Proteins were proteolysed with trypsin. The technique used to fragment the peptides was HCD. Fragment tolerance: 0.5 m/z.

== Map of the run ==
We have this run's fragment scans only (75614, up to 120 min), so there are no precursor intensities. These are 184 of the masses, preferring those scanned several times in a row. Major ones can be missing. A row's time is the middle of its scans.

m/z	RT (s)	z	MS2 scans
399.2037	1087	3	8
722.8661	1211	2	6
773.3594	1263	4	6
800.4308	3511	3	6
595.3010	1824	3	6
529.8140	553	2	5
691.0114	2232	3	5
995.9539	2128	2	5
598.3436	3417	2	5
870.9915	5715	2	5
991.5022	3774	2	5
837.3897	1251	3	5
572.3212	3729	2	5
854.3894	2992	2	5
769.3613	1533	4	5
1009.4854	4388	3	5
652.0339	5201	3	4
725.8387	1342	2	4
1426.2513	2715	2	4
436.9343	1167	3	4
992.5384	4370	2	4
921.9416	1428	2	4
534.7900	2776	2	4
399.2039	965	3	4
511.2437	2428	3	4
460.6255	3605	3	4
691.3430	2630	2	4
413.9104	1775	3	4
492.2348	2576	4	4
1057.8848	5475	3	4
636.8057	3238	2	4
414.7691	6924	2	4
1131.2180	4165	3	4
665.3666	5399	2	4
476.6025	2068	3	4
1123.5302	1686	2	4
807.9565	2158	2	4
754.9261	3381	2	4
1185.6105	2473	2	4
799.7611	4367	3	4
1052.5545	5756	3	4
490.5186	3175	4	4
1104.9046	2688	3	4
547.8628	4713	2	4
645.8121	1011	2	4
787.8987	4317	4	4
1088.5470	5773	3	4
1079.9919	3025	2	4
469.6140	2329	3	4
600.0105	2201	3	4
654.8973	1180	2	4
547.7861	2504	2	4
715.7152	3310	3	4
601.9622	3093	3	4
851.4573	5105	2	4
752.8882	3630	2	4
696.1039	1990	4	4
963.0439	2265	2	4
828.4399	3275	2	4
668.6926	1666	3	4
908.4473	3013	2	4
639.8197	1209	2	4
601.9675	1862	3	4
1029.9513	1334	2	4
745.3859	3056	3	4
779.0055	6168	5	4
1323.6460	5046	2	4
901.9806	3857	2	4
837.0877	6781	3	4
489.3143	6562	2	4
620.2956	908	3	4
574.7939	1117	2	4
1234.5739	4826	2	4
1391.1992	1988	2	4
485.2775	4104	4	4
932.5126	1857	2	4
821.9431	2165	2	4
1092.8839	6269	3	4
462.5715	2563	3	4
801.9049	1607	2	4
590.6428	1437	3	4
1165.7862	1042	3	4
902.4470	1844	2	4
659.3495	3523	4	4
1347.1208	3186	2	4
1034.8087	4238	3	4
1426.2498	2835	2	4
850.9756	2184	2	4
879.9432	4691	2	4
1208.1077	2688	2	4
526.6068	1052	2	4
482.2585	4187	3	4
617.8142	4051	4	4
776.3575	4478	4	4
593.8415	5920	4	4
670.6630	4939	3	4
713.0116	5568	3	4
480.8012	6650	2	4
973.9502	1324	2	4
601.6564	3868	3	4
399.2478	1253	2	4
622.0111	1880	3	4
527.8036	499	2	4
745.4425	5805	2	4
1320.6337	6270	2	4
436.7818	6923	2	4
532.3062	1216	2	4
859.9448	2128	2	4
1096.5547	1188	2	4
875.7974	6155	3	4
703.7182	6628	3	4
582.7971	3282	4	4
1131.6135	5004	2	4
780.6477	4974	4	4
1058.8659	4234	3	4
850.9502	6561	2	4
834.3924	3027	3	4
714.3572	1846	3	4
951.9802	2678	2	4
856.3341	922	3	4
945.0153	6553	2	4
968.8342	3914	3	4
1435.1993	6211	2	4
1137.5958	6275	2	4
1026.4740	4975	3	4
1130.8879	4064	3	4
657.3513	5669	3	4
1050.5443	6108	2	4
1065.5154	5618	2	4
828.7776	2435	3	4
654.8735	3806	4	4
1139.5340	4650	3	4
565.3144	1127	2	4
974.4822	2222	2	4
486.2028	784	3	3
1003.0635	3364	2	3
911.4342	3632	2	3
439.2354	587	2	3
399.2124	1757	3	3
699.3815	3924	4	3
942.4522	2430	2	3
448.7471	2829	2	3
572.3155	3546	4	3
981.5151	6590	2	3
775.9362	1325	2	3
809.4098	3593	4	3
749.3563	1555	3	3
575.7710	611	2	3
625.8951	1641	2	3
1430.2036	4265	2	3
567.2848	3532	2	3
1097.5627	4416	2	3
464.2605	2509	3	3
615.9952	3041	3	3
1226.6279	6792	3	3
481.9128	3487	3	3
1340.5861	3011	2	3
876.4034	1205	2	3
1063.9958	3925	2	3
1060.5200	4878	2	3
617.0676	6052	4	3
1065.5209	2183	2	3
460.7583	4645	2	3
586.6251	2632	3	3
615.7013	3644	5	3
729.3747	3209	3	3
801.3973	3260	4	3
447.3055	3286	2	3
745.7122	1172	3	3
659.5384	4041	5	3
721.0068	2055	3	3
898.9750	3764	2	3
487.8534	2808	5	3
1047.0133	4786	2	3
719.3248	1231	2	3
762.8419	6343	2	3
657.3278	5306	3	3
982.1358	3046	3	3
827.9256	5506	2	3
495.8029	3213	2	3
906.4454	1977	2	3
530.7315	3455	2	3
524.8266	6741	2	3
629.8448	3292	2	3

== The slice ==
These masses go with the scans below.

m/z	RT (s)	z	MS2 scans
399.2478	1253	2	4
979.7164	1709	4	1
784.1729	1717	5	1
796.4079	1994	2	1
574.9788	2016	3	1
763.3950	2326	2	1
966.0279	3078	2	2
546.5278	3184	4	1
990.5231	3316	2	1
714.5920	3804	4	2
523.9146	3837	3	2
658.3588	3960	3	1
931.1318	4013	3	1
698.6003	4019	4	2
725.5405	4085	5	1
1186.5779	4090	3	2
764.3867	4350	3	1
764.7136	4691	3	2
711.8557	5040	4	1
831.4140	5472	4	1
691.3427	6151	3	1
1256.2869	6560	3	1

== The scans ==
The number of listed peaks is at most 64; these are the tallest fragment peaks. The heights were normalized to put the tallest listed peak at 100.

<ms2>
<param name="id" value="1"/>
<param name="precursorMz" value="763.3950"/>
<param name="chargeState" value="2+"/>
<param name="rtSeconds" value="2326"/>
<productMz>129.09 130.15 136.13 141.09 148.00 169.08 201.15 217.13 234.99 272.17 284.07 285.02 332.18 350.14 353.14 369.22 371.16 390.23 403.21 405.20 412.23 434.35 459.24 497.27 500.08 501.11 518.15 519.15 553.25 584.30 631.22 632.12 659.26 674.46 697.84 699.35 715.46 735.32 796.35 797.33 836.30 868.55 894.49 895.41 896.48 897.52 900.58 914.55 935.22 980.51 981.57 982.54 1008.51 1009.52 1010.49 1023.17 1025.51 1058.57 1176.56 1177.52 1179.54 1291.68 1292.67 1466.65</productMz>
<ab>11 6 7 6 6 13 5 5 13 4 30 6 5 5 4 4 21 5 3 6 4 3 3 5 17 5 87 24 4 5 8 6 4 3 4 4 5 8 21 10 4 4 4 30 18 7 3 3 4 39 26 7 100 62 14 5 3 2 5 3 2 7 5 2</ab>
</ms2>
Rank 1: RIVQSPDVIPADSE - almost certain, 99%
Peak assignments:
a1	129.09
y1	148.00
y2	234.99
y3	350.14
b3	369.22
b4	497.27
y5-H2O	500.08
y5	518.15
y5 isotope	519.15
b5	584.30
y6	631.22
b7	796.35
b7 isotope	797.33
b8	895.41
b8 isotope	896.48
a9	980.51
b9	1008.51
b9 isotope	1009.52
b11	1176.56
b11 isotope	1177.52
b12	1291.68
b12 isotope	1292.67

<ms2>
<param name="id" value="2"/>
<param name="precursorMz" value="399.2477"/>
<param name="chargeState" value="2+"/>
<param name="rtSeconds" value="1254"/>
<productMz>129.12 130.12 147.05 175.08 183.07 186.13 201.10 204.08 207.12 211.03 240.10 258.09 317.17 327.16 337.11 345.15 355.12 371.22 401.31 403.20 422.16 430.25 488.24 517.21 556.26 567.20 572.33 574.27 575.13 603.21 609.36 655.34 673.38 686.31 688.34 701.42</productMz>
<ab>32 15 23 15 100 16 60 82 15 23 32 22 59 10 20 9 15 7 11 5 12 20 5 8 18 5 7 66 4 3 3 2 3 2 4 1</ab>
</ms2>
Rank 1: (pyro)-QAKGILGK - almost certain, 99%
Peak assignments:
y1-H2O	129.12
y1	147.05
b2	183.07
y2-H2O	186.13
y2	204.08
y3	317.17
y4	430.25
y7	686.31

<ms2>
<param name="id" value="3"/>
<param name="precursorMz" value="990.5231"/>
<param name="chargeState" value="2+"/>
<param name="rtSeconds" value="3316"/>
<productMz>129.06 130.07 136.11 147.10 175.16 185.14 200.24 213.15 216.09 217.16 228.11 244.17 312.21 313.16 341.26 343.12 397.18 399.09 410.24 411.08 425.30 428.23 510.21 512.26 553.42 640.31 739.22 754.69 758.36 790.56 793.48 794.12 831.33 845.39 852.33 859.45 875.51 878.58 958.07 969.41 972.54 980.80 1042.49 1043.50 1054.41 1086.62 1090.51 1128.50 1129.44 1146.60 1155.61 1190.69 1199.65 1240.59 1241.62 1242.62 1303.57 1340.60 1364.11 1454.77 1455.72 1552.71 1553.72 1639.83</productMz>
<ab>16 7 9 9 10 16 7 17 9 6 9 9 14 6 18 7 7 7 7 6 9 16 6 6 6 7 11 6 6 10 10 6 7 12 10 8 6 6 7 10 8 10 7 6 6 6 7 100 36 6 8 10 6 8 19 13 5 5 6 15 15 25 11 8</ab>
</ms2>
Rank 1: IVQSPDVIPADSEAGRAALA - highly likely, 90%
Peak assignments:
a2 or y2-H2O	185.14
b2	213.15
b3	341.26
b4-H2O	410.24
b4	428.23
b6	640.31
b7	739.22
y8	758.36
y9	845.39
b8	852.33
y18-H2O++	875.51
y12	1128.50
y12 isotope	1129.44
y13	1241.62
y13 isotope	1242.62
y14	1340.60
y15	1455.72
y16	1552.71
y16 isotope	1553.72
y17	1639.83

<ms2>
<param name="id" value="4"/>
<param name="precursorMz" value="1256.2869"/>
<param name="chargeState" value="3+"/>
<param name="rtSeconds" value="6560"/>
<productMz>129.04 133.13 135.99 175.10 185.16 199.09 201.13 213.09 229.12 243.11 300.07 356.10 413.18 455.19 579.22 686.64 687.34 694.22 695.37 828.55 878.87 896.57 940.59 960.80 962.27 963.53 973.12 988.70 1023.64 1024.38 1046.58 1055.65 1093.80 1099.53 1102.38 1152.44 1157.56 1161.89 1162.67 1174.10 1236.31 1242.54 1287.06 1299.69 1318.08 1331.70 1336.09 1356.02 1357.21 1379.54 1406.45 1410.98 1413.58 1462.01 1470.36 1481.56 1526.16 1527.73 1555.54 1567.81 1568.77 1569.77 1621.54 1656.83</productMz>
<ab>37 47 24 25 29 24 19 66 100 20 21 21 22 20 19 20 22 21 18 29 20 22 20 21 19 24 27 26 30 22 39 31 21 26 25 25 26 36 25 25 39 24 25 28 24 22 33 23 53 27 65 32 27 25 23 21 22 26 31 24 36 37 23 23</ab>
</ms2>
Rank 1: VLIEATSNQVNQFGGYTGMTPADFREFVFTIADK - highly likely, 90%
Peak assignments:
y1-H2O	129.04
imm. Y	135.99
a2	185.16
b2	213.09
b4	455.19
y6	694.22
b8	828.55
y8	940.59
y17++	973.12
y18++	1023.64
b10	1055.65
y21++	1161.89
y23++	1299.69
y25++	1406.45
y26++	1470.36
y29++	1621.54
y30++	1656.83

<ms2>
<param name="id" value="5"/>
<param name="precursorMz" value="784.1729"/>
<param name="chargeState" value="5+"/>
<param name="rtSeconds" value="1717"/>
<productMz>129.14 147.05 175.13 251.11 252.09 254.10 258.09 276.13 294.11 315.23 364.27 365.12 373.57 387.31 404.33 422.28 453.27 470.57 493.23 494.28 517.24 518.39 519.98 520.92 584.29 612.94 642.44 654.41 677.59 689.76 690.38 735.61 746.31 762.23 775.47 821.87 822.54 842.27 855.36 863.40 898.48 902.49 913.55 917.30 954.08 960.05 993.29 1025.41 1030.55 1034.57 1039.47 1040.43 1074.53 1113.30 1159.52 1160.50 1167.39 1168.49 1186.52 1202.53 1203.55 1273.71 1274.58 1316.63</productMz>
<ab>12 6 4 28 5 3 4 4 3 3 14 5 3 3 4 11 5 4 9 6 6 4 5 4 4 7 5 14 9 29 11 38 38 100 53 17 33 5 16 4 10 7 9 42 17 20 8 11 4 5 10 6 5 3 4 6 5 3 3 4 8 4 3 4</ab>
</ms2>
Rank 1: RPQYSNPPVQGEVMEGADNQGAGEQGRPVRQNMYR with an M+1 precursor - about even, 45%; alternatively RPQYSNPPVQGEVMEGADN(deam)QGAGEQGRPVRQNMYR - less likely, 10%; alternatively RPQYSNPPVQGEVMEGADNQGAGEQGRPVRQN(deam)MYR - less likely, 10%; alternatively RPQYSNPPVQGEVMEGADNQGAGEQGRPVRQ(deam)NMYR - less likely, 5%; alternatively something unlisted - less likely, 30%
Peak assignments under the best match:
a1	129.14
y1	175.13
b2	254.10
b3-H2O	364.27
b7++	422.28
b10++	584.29
b11++	612.94
y17+++	654.41
b12++	677.59
y20+++	735.61
b6	746.31
y22+++	822.54
y23+++	855.36
y24+++	898.48
y25+++	917.30
y26+++	960.05
y28+++	1025.41
b9	1039.47
b9 isotope	1040.43
y9-NH3	1202.53

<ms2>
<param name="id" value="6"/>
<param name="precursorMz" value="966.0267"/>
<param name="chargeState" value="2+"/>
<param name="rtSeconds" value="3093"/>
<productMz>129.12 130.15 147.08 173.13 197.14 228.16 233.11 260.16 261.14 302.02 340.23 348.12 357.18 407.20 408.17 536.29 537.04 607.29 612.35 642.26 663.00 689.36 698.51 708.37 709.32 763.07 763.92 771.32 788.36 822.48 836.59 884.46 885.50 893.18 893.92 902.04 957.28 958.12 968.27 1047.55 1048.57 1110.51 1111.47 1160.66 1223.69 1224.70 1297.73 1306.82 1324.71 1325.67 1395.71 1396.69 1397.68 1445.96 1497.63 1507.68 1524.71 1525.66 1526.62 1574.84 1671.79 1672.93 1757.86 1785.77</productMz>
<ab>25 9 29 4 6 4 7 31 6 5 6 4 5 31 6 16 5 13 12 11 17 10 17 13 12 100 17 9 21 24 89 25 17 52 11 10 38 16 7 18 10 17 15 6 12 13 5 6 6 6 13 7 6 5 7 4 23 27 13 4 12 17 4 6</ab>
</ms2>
Rank 1: KVEERELPELTAEFIK - almost certain, 99%
Peak assignments:
y1-H2O	129.12
y1	147.08
b2	228.16
y2	260.16
b3-NH3	340.23
b3	357.18
y3	407.20
y3 isotope	408.17
y4	536.29
y5	607.29
b10++	612.35
b5	642.26
b11++	663.00
b12++	698.51
y6	708.37
b13++	763.07
b6	771.32
y13++	788.36
b14++	836.59
b7	884.46
b7 isotope	885.50
b15++ or y15-H2O++	893.18
y15++	902.04
p-H2O++	957.28
y9	1047.55
y9 isotope	1048.57
b9	1110.51
b9 isotope	1111.47
y10	1160.66
b10	1223.69
b11-H2O	1306.82
b11	1324.71
b11 isotope	1325.67
b12	1395.71
b12 isotope	1396.69
y12	1445.96
b13-NH3	1507.68
b13	1524.71
y13	1574.84
b14	1671.79
y15-NH3	1785.77

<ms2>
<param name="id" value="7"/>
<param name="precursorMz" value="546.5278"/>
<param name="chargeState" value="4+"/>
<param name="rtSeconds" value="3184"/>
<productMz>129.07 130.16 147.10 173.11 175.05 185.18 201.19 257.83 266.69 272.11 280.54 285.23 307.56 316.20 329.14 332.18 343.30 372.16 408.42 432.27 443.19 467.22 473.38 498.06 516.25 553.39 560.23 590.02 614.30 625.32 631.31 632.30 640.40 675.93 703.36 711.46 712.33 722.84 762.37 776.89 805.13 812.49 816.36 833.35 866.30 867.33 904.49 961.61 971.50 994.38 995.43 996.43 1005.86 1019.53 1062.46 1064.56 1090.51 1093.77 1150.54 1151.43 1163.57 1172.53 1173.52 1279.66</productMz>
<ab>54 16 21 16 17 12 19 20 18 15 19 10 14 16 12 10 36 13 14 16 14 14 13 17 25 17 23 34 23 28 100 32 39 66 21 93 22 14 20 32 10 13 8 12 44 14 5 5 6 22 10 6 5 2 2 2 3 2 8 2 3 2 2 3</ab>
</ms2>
Rank 1: QRFQAMAAEGVKYLEENAK - highly likely, 95%
Peak assignments:
y1-H2O	129.07
y1	147.10
b4++	280.54
b2	285.23
b5++	316.20
y3	332.18
b3	432.27
y4-H2O	443.19
b4	560.23
b5-NH3	614.30
b5	631.31
b5 isotope	632.30
y11++	640.40
y12++	675.93
y6	703.36
y13++	711.46
b6	762.37
y14++	776.89
y15++	812.49
b7-NH3	816.36
b7	833.35
y7	866.30
y7 isotope	867.33
b8	904.49
y8	994.38
y8 isotope	995.43
a10	1062.46
b10	1090.51
y10	1150.54
y10 isotope	1151.43
b11-NH3	1172.53
b11-NH3 isotope	1173.52
y11	1279.66

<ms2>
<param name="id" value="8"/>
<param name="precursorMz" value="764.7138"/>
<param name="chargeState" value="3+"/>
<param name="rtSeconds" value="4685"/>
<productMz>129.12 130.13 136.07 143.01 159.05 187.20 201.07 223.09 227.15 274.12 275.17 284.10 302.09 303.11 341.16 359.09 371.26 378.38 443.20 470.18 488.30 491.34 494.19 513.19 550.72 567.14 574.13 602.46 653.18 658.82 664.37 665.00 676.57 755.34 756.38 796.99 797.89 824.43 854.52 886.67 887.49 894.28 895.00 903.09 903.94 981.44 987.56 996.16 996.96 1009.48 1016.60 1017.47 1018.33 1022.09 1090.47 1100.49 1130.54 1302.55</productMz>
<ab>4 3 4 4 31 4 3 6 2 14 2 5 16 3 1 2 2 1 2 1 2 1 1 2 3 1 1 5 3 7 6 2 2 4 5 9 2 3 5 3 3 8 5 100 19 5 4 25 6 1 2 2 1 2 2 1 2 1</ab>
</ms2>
Rank 1: DWWPN(deam)QLRVDLLNQHSNR - more likely than not, 70%; alternatively DWWPNQ(deam)LRVDLLNQHSNR - less likely, 10%; alternatively something unlisted - less likely, 20%
These differ only in where the modification sits.
Peak assignments under the best match:
imm. W	159.05
a2	274.12
b2-H2O	284.10
b2	302.09
y3-NH3	359.09
b3	488.30
y4	513.19
y15+++	602.46
y6	755.34
y13++	796.99
y14++	854.52
y15++	903.09
y8	981.44
y16++	996.16

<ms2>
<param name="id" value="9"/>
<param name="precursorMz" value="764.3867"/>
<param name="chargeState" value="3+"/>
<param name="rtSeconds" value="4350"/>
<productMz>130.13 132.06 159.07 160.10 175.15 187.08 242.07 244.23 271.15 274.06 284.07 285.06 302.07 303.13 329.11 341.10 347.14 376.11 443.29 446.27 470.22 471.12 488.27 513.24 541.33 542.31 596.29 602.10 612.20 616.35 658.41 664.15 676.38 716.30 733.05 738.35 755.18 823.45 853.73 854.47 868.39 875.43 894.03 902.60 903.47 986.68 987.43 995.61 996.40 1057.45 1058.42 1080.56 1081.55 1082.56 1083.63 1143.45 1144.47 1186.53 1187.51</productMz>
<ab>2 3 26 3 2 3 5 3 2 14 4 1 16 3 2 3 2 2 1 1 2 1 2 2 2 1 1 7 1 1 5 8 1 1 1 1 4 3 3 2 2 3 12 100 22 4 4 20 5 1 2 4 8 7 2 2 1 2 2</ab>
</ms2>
Rank 1: DWWPNQLRVDLLNQHSNR - almost certain, 99%
Peak assignments:
imm. W	159.07
y1	175.15
a2	274.06
b2-H2O	284.07
b2	302.07
y4	513.24
y15+++	602.10
y16+++	664.15
y6	755.18
y15++	902.60
y16-H2O++	986.68
y16++	995.61

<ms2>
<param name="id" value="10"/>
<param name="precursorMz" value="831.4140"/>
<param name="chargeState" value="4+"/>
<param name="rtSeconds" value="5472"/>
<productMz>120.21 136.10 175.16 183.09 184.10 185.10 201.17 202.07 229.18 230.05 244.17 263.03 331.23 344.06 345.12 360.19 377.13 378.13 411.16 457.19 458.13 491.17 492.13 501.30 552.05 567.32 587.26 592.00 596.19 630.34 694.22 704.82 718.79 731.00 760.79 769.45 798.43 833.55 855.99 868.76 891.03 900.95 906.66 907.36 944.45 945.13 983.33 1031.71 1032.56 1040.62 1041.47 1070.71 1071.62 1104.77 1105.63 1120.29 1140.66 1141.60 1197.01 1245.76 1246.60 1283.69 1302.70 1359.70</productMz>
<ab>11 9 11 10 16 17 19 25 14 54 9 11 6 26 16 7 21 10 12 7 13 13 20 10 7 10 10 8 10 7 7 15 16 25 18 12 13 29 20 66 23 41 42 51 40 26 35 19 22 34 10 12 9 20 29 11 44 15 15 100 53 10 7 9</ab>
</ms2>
Rank 1: NDFDLDLPIAEWLDKEPELHEETLRER - almost certain, 99%
Peak assignments:
imm. F	120.21
y1	175.16
a2	202.07
b2	230.05
b3-NH3	360.19
b3	377.13
b4	492.13
b5-H2O	587.26
y9++	592.00
y16+++	694.22
y11++	704.82
y12++	769.45
y13++ or b7	833.55
y21+++	868.76
y14++	891.03
y23+++	944.45
y24+++	983.33
y16++	1040.62
y18++	1140.66
y19++	1197.01
y20++	1245.76
y22++	1359.70

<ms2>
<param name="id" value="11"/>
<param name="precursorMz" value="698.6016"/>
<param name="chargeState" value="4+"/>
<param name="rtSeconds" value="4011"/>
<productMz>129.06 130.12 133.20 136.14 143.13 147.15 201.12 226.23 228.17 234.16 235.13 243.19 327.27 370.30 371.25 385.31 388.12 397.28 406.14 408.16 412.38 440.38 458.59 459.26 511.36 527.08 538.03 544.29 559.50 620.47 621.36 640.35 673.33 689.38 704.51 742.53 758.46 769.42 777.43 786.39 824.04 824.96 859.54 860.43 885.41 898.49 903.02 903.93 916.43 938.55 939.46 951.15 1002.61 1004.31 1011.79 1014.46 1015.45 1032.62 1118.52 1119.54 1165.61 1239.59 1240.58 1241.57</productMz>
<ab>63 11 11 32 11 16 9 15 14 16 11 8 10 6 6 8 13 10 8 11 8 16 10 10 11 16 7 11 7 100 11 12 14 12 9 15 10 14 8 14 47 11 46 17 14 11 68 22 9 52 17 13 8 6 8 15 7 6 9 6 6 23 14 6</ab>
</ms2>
Rank 1: VKGLIEEM(ox)ASAYEDPKEVIEFYSK - almost certain, 99%
Peak assignments:
y1-H2O	129.06
imm. Y	136.14
b3++	143.13
y1	147.15
b2	228.17
y2	234.16
a4	370.30
b7++	385.31
y3	397.28
b5	511.36
b10++	538.03
y4	544.29
y10++	620.47
b6	640.35
y5	673.33
y12++	742.53
b7	769.42
y6	786.39
y13++	824.04
y14++	859.54
y7	885.41
b8-H2O	898.49
y15++	903.02
b8	916.43
y16++	938.55
y17++	1011.79
y8	1014.46
y8 isotope	1015.45
y10	1239.59
y10 isotope	1240.58

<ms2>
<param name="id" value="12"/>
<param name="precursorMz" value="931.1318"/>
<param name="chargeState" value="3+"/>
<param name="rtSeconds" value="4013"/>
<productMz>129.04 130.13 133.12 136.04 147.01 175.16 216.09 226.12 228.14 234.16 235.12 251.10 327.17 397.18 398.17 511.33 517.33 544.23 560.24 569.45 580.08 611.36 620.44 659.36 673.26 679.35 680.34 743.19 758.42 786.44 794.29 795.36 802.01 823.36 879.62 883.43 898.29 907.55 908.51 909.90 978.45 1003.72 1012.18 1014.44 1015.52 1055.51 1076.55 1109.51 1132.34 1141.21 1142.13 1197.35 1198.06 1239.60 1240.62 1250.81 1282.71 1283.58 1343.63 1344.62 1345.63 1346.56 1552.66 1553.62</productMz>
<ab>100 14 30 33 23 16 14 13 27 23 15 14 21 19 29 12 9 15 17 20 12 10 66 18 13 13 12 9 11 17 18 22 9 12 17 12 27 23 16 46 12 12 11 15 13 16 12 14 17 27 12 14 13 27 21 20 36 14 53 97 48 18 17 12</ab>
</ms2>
The same neutral mass as scan 11, in a different charge state and at about the same time. Recurring here: that scan's y3, y4, y5, y6, y8, y10, y10++ and y17++.
Rank 1: VKGLIEEM(ox)ASAYEDPKEVIEFYSK - almost certain, 99%
Peak assignments:
y1-H2O	129.04
imm. Y	136.04
y1	147.01
y2-H2O	216.09
b2	228.14
y2	234.16
y3	397.18
b4	398.17
b5	511.33
y4	544.23
y10++	620.44
y5	673.26
y6	786.44
y23+++ or b8-H2O	898.29
b18++	1003.72
y17++	1012.18
y8	1014.44
y8 isotope	1015.52
y18++	1076.55
y19++	1141.21
y10	1239.60
y10 isotope	1240.62
y22++	1282.71
b14	1552.66
b14 isotope	1553.62

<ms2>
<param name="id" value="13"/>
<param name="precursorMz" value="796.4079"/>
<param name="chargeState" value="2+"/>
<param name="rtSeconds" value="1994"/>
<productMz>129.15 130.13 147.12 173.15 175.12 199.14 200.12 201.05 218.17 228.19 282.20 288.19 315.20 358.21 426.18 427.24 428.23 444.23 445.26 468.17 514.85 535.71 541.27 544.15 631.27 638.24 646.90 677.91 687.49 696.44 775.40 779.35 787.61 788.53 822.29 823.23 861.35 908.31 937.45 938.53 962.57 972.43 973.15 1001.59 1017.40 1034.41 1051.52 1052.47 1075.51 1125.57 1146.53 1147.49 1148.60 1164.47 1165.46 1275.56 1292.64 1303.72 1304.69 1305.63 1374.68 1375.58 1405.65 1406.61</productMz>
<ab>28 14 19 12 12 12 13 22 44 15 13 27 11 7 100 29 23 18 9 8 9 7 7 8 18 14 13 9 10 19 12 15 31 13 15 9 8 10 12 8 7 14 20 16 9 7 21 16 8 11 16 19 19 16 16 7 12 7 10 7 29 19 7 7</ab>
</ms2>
Rank 1: ISVQLNDGREFDAK - almost certain, 99%
Peak assignments:
y1-H2O	129.15
y1	147.12
a2	173.15
y2-H2O	200.12
b2	201.05
y2	218.17
b3-H2O	282.20
y3-H2O	315.20
b4	428.23
b5	541.27
y11++	646.90
y12++	696.44
p-H2O++	787.61
y7	822.29
y7 isotope	823.23
y8	937.45
y8 isotope	938.53
y9-NH3	1034.41
y9	1051.52
y9 isotope	1052.47
y10-H2O	1146.53
y10-NH3	1147.49
y10	1164.47
y11-NH3	1275.56
y11	1292.64
b12	1374.68
b12 isotope	1375.58

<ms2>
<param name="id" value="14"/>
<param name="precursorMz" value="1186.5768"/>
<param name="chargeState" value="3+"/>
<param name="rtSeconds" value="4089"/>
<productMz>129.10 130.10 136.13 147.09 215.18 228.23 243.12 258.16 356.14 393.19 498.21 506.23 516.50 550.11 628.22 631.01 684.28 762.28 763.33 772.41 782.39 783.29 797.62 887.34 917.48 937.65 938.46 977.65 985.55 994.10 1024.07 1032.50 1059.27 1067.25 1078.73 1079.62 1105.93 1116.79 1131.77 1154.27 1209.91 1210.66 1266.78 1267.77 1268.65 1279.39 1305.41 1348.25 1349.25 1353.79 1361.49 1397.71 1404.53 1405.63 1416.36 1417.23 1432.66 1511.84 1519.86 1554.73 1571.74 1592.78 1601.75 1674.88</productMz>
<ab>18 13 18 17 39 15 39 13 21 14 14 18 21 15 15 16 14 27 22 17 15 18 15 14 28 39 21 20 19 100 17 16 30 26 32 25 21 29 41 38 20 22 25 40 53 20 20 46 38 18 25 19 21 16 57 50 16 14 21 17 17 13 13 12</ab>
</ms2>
Rank 1: EILYNDIYNWDNEPSTNTLEVHIHNLRDK with an M+2 precursor - more likely than not, 65%; alternatively EILYN(deam)DIYNWDNEPSTNTLEVHIHNLRDK with an M+1 precursor - less likely, 25%
Either deamidation, or the instrument picked a heavier isotope.
Peak assignments under the best match:
y1-H2O	129.10
imm. Y	136.13
y1	147.09
a2	215.18
b2	243.12
b3	356.14
y10++	631.01
y6	782.39
y16++	937.65
y8	1032.50
y18++	1059.27
y19++	1116.79
y9	1131.77
y20++	1209.91
y21++	1266.78
y22++	1348.25
y23++	1404.53
y13-NH3	1571.74

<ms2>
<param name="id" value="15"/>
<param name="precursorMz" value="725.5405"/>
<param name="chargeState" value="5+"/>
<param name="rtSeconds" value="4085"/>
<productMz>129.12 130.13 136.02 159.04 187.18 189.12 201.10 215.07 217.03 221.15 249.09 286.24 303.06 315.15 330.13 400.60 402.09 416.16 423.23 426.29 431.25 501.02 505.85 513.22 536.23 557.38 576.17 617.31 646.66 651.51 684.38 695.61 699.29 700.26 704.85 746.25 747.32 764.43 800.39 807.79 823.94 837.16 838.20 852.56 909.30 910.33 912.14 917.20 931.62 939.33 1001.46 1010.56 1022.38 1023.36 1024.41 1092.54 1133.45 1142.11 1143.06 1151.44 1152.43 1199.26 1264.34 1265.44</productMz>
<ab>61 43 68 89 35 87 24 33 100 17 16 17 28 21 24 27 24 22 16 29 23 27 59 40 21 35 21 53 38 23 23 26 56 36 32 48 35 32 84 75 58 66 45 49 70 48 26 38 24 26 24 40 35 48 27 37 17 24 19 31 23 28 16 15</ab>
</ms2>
Rank 1: SEITDEEYKEFYKHIAHDFNDPLTWSHNR with an M+2 precursor - highly likely, 90%
Peak assignments:
imm. Y	136.02
imm. W	159.04
a2	189.12
b2	217.03
b3	330.13
y6++	400.60
y3	426.29
b4	431.25
y8++	505.85
y4	513.22
y5	699.29
b18+++	746.25
y6	800.39
y15++	912.14
a8	939.33
y8	1010.56
y20++	1264.34

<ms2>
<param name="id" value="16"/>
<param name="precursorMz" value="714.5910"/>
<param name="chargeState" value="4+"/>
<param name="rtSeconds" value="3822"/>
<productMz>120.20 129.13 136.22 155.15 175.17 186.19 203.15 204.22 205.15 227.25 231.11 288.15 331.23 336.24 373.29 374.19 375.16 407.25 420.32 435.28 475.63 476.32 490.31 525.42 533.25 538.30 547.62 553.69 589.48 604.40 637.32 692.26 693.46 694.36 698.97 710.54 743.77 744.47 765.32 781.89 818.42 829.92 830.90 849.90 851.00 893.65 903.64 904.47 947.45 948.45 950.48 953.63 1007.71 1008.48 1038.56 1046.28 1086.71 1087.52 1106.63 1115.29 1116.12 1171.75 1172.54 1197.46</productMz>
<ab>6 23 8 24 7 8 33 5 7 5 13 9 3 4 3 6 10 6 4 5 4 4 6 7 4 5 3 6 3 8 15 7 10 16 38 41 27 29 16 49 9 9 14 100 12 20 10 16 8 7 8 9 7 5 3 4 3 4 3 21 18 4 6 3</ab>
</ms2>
Rank 1: MRFGIDM(ox)NTDHTLEEVGKQFDVTR - highly likely, 90%; alternatively M(ox)RFGIDMNTDHTLEEVGKQFDVTR - less likely, 5%
These differ only in where the modification sits.
Peak assignments under the best match:
imm. F	120.20
y1	175.17
b2	288.15
y3	375.16
a3	407.25
b3	435.28
y4	490.31
y9++	525.42
y5	637.32
y6	765.32
y14++	829.92
y7	893.65
y8	950.48
b16++	953.63
b18++	1046.28
b10	1197.46

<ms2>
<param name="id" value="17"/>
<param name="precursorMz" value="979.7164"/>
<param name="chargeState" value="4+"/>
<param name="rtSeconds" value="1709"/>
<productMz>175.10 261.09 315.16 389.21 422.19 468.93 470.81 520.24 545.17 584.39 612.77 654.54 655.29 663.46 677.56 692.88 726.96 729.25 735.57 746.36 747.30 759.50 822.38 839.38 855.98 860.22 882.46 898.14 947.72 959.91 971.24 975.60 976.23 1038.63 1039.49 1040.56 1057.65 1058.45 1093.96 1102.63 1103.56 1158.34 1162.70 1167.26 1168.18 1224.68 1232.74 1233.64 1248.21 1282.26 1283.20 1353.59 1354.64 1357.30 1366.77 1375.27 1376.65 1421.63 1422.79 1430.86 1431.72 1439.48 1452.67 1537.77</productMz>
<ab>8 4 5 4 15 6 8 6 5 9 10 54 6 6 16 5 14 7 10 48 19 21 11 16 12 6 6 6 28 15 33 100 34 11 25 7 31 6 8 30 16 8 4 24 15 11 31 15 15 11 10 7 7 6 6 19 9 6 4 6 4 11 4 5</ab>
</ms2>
Rank 1: RPQYSNPPVQGEVMEGADNQGAGEQGRPVRQNMYR - highly likely, 90%
Peak assignments:
y1	175.10
b7++	422.19
b8++	470.81
b9++	520.24
b4	545.17
b10++	584.39
b11++	612.77
y17+++	654.54
b12++	677.56
y18+++	692.88
b13++	726.96
b6-NH3	729.25
y20+++	735.57
b6	746.36
b6 isotope	747.30
y15++	860.22
y24+++	898.14
y26+++	959.91
p-H2O++++	975.60
y18++	1038.63
b9	1039.49
b9 isotope	1040.56
y29+++	1057.65
y20-NH3++ or y20-H2O++	1093.96
y20++	1102.63
y21++	1167.26
b11	1224.68
y22++	1232.74
y23++	1282.26
b12	1353.59
b12 isotope	1354.64
y25++	1375.27
y26++	1439.48
b13	1452.67

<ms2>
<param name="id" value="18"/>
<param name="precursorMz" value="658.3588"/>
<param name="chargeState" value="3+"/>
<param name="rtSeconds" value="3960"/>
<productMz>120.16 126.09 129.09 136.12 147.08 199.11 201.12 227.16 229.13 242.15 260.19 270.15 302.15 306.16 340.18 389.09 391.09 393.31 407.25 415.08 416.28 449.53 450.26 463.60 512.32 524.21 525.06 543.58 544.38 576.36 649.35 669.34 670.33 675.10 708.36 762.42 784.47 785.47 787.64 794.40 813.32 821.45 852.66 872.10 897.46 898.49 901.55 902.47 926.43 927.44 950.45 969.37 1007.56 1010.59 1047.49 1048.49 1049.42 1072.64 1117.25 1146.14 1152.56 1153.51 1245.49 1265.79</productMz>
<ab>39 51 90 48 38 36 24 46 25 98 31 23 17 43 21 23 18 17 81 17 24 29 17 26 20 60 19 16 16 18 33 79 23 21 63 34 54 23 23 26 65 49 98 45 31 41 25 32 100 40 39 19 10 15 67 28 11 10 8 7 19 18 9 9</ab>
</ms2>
Against scan 6, the neutral mass is about 42.02 Da heavier. The peaks in common include that scan's y1, y2, y3, y6, y9 and y15++. Moved by the same mass: scan 6's b2 to 270.15, b6 to 813.32, b7 to 926.43, b9 to 1152.56.
Rank 1: K(ac)VEERELPELTAEFIK - highly likely, 90%
Peak assignments:
imm. F	120.16
y1-H2O	129.09
y1	147.08
a2 or y2-H2O	242.15
y2	260.19
b2	270.15
y3	407.25
b8++	512.32
y9++	524.21
y6	708.36
b6	813.32
y7	821.45
y14++	852.66
y15++	902.47
b7	926.43
b7 isotope	927.44
y8	950.45
y9	1047.49
y9 isotope	1048.49
b9	1152.56

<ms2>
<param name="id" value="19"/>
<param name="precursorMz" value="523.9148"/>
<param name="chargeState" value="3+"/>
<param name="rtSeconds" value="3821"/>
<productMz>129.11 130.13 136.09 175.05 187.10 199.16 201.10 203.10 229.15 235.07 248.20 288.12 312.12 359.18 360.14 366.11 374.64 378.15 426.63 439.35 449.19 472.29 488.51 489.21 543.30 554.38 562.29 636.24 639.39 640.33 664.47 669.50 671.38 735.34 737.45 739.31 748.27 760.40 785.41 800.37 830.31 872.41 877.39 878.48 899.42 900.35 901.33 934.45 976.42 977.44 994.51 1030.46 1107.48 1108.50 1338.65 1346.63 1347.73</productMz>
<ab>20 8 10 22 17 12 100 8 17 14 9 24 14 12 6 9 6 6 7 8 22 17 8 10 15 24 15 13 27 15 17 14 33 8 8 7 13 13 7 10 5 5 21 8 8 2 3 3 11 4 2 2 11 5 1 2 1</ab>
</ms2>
Rank 1: DLSM(ox)MVEWLHHR - highly likely, 95%
Peak assignments:
y1	175.05
a2	201.10
b2	229.15
a3	288.12
y2	312.12
y5++	374.64
y6++	439.35
y3	449.19
y7++	489.21
y8++	554.38
y4	562.29
y10++	671.38
y5	748.27
y6	877.39
y6 isotope	878.48
y7	976.42
y7 isotope	977.44
y8	1107.48
y8 isotope	1108.50

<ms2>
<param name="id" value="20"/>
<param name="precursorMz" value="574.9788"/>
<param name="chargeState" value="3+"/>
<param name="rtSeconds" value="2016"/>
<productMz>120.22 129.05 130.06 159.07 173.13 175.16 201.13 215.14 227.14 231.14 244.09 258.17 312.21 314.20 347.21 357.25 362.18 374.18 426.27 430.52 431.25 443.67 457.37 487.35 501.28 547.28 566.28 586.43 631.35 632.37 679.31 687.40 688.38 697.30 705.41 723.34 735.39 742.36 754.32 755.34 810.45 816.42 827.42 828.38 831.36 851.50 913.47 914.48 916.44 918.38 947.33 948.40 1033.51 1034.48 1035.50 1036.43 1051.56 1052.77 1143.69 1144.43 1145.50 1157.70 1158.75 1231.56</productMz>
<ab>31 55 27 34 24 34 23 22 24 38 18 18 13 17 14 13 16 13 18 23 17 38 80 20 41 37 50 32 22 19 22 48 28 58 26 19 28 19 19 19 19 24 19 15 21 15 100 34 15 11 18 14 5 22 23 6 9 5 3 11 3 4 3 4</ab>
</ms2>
Rank 1: HTVEVMIPEAEIKAR - almost certain, 99%
Peak assignments:
b2++	120.22
y1	175.16
y3-NH3	357.25
y3	374.18
y8++	457.37
y4	487.35
b5	566.28
b6-H2O	679.31
y6	687.40
y6 isotope	688.38
b6	697.30
b7	810.45
y7	816.42
y8	913.47
y8 isotope	914.48
y10	1157.70
y10 isotope	1158.75

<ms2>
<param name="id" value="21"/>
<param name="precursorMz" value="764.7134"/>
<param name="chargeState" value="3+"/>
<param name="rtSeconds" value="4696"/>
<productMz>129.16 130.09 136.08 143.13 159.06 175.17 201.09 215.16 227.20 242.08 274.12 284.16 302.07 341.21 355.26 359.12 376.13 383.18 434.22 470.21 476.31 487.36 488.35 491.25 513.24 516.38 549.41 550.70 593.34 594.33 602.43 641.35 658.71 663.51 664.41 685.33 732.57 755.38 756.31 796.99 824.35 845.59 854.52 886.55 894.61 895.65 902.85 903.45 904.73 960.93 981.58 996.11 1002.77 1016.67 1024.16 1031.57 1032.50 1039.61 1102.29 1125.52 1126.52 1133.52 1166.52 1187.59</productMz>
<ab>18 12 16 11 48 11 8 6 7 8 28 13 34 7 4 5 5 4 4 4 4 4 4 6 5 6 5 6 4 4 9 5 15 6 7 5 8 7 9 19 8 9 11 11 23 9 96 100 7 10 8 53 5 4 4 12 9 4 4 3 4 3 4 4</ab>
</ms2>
Compared with scan 9, the neutral mass is about 0.98 Da heavier. The peaks in common include that scan's b2, y1, y4, y6 and y15+++.
Rank 1: DWWPN(deam)QLRVDLLNQHSNR - highly likely, 85%; alternatively DWWPNQ(deam)LRVDLLNQHSNR - less likely, 10%
These differ only in where the modification sits.
Peak assignments under the best match:
imm. W	159.06
y1	175.17
a2	274.12
b2-H2O	284.16
b2	302.07
y3-NH3	359.12
y3	376.13
b3-H2O	470.21
y8++	491.25
y4	513.24
y15+++	602.43
y5	641.35
y6	755.38
y13++	796.99
y14-H2O++	845.59
y14++	854.52
y15++	903.45
y8	981.58
y16++	996.11
b16++	1002.77

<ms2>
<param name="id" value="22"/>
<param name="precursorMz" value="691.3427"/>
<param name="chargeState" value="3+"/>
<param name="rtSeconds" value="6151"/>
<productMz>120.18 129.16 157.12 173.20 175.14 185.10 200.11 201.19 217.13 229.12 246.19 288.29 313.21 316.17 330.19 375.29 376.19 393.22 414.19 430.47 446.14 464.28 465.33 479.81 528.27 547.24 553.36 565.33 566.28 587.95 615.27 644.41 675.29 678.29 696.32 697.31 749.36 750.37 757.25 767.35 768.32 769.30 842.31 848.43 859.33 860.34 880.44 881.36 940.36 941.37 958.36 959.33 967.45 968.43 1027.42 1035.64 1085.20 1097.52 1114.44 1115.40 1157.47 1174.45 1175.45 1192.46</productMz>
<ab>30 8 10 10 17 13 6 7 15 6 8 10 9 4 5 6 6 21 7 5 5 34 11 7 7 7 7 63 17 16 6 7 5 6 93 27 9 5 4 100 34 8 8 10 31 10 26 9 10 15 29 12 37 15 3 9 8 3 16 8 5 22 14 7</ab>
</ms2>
Rank 1: LAQTNSEDVFSLAMTAFAR - almost certain, 99%
Peak assignments:
imm. F	120.18
a2 or y1-H2O	157.12
y1	175.14
b2	185.10
y2-NH3	229.12
y2	246.19
b3	313.21
y3-NH3	376.19
y3	393.22
b4	414.19
y4-H2O	446.14
y4	464.28
y4 isotope	465.33
b9++	479.81
b5	528.27
y5-H2O	547.24
b10++	553.36
y5	565.33
y5 isotope	566.28
b11-H2O++	587.95
b6	615.27
b12-H2O++	644.41
y6-H2O	678.29
y6	696.32
y6 isotope	697.31
y7-H2O	749.36
y7	767.35
y7 isotope	768.32
b8-NH3	842.31
b8	859.33
b8 isotope	860.34
y8	880.44
y8 isotope	881.36
b9-H2O or b18-H2O++	940.36
b9	958.36
b9 isotope	959.33
y9	967.45
y9 isotope	968.43
y10-NH3	1097.52
y10	1114.44
y10 isotope	1115.40
b11	1192.46

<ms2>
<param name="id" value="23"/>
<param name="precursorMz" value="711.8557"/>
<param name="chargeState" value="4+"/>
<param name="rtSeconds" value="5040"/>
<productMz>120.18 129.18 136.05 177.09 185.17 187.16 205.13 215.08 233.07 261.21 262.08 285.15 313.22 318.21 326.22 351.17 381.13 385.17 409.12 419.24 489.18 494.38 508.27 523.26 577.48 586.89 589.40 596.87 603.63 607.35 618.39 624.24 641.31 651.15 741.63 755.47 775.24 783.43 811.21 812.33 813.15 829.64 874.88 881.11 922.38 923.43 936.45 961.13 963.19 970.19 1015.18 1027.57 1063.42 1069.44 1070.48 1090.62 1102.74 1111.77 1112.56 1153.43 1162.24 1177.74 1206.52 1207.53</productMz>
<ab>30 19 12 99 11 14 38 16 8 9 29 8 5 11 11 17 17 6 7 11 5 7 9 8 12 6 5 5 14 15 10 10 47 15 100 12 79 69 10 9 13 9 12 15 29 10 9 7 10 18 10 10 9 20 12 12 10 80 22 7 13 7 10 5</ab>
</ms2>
Rank 1: GFGFITPADGSKDVFVHFSAIQGN(deam)GFK - almost certain, 98%
Peak assignments:
imm. F	120.18
a2	177.09
b2	205.13
b3	262.08
y6++	326.22
y3	351.17
a4	381.13
b4	409.12
y5	523.26
y6	651.15
y21+++	741.63
y22+++	775.24
y9	922.38
y9 isotope	923.43
y18-H2O++	961.13
y18++	970.19
y19++	1027.57
y20++	1063.42
y10	1069.44
y10 isotope	1070.48
y21++	1111.77
y22++	1162.24
y11	1206.52
y11 isotope	1207.53

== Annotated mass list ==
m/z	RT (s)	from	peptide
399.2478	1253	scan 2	(pyro)-QAKGILGK
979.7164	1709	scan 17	RPQYSNPPVQGEVMEGADNQGAGEQGRPVRQNMYR
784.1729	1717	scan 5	RPQYSNPPVQGEVMEGADNQGAGEQGRPVRQNMYR with an M+1 precursor (only a guess)
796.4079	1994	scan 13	ISVQLNDGREFDAK
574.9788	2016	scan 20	HTVEVMIPEAEIKAR
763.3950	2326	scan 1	RIVQSPDVIPADSE
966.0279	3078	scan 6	KVEERELPELTAEFIK
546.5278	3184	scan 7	QRFQAMAAEGVKYLEENAK
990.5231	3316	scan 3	IVQSPDVIPADSEAGRAALA
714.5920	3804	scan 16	MRFGIDM(ox)NTDHTLEEVGKQFDVTR (site uncertain)
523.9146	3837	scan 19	DLSM(ox)MVEWLHHR
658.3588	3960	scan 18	K(ac)VEERELPELTAEFIK
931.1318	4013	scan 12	VKGLIEEM(ox)ASAYEDPKEVIEFYSK
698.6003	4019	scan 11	VKGLIEEM(ox)ASAYEDPKEVIEFYSK
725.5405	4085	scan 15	SEITDEEYKEFYKHIAHDFNDPLTWSHNR with an M+2 precursor
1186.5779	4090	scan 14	EILYNDIYNWDNEPSTNTLEVHIHNLRDK with an M+2 precursor (uncertain)
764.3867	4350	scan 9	DWWPNQLRVDLLNQHSNR
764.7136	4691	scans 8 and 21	DWWPN(deam)QLRVDLLNQHSNR (site uncertain)
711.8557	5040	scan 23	GFGFITPADGSKDVFVHFSAIQGN(deam)GFK
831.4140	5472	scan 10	NDFDLDLPIAEWLDKEPELHEETLRER
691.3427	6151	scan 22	LAQTNSEDVFSLAMTAFAR
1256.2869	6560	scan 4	VLIEATSNQVNQFGGYTGMTPADFREFVFTIADK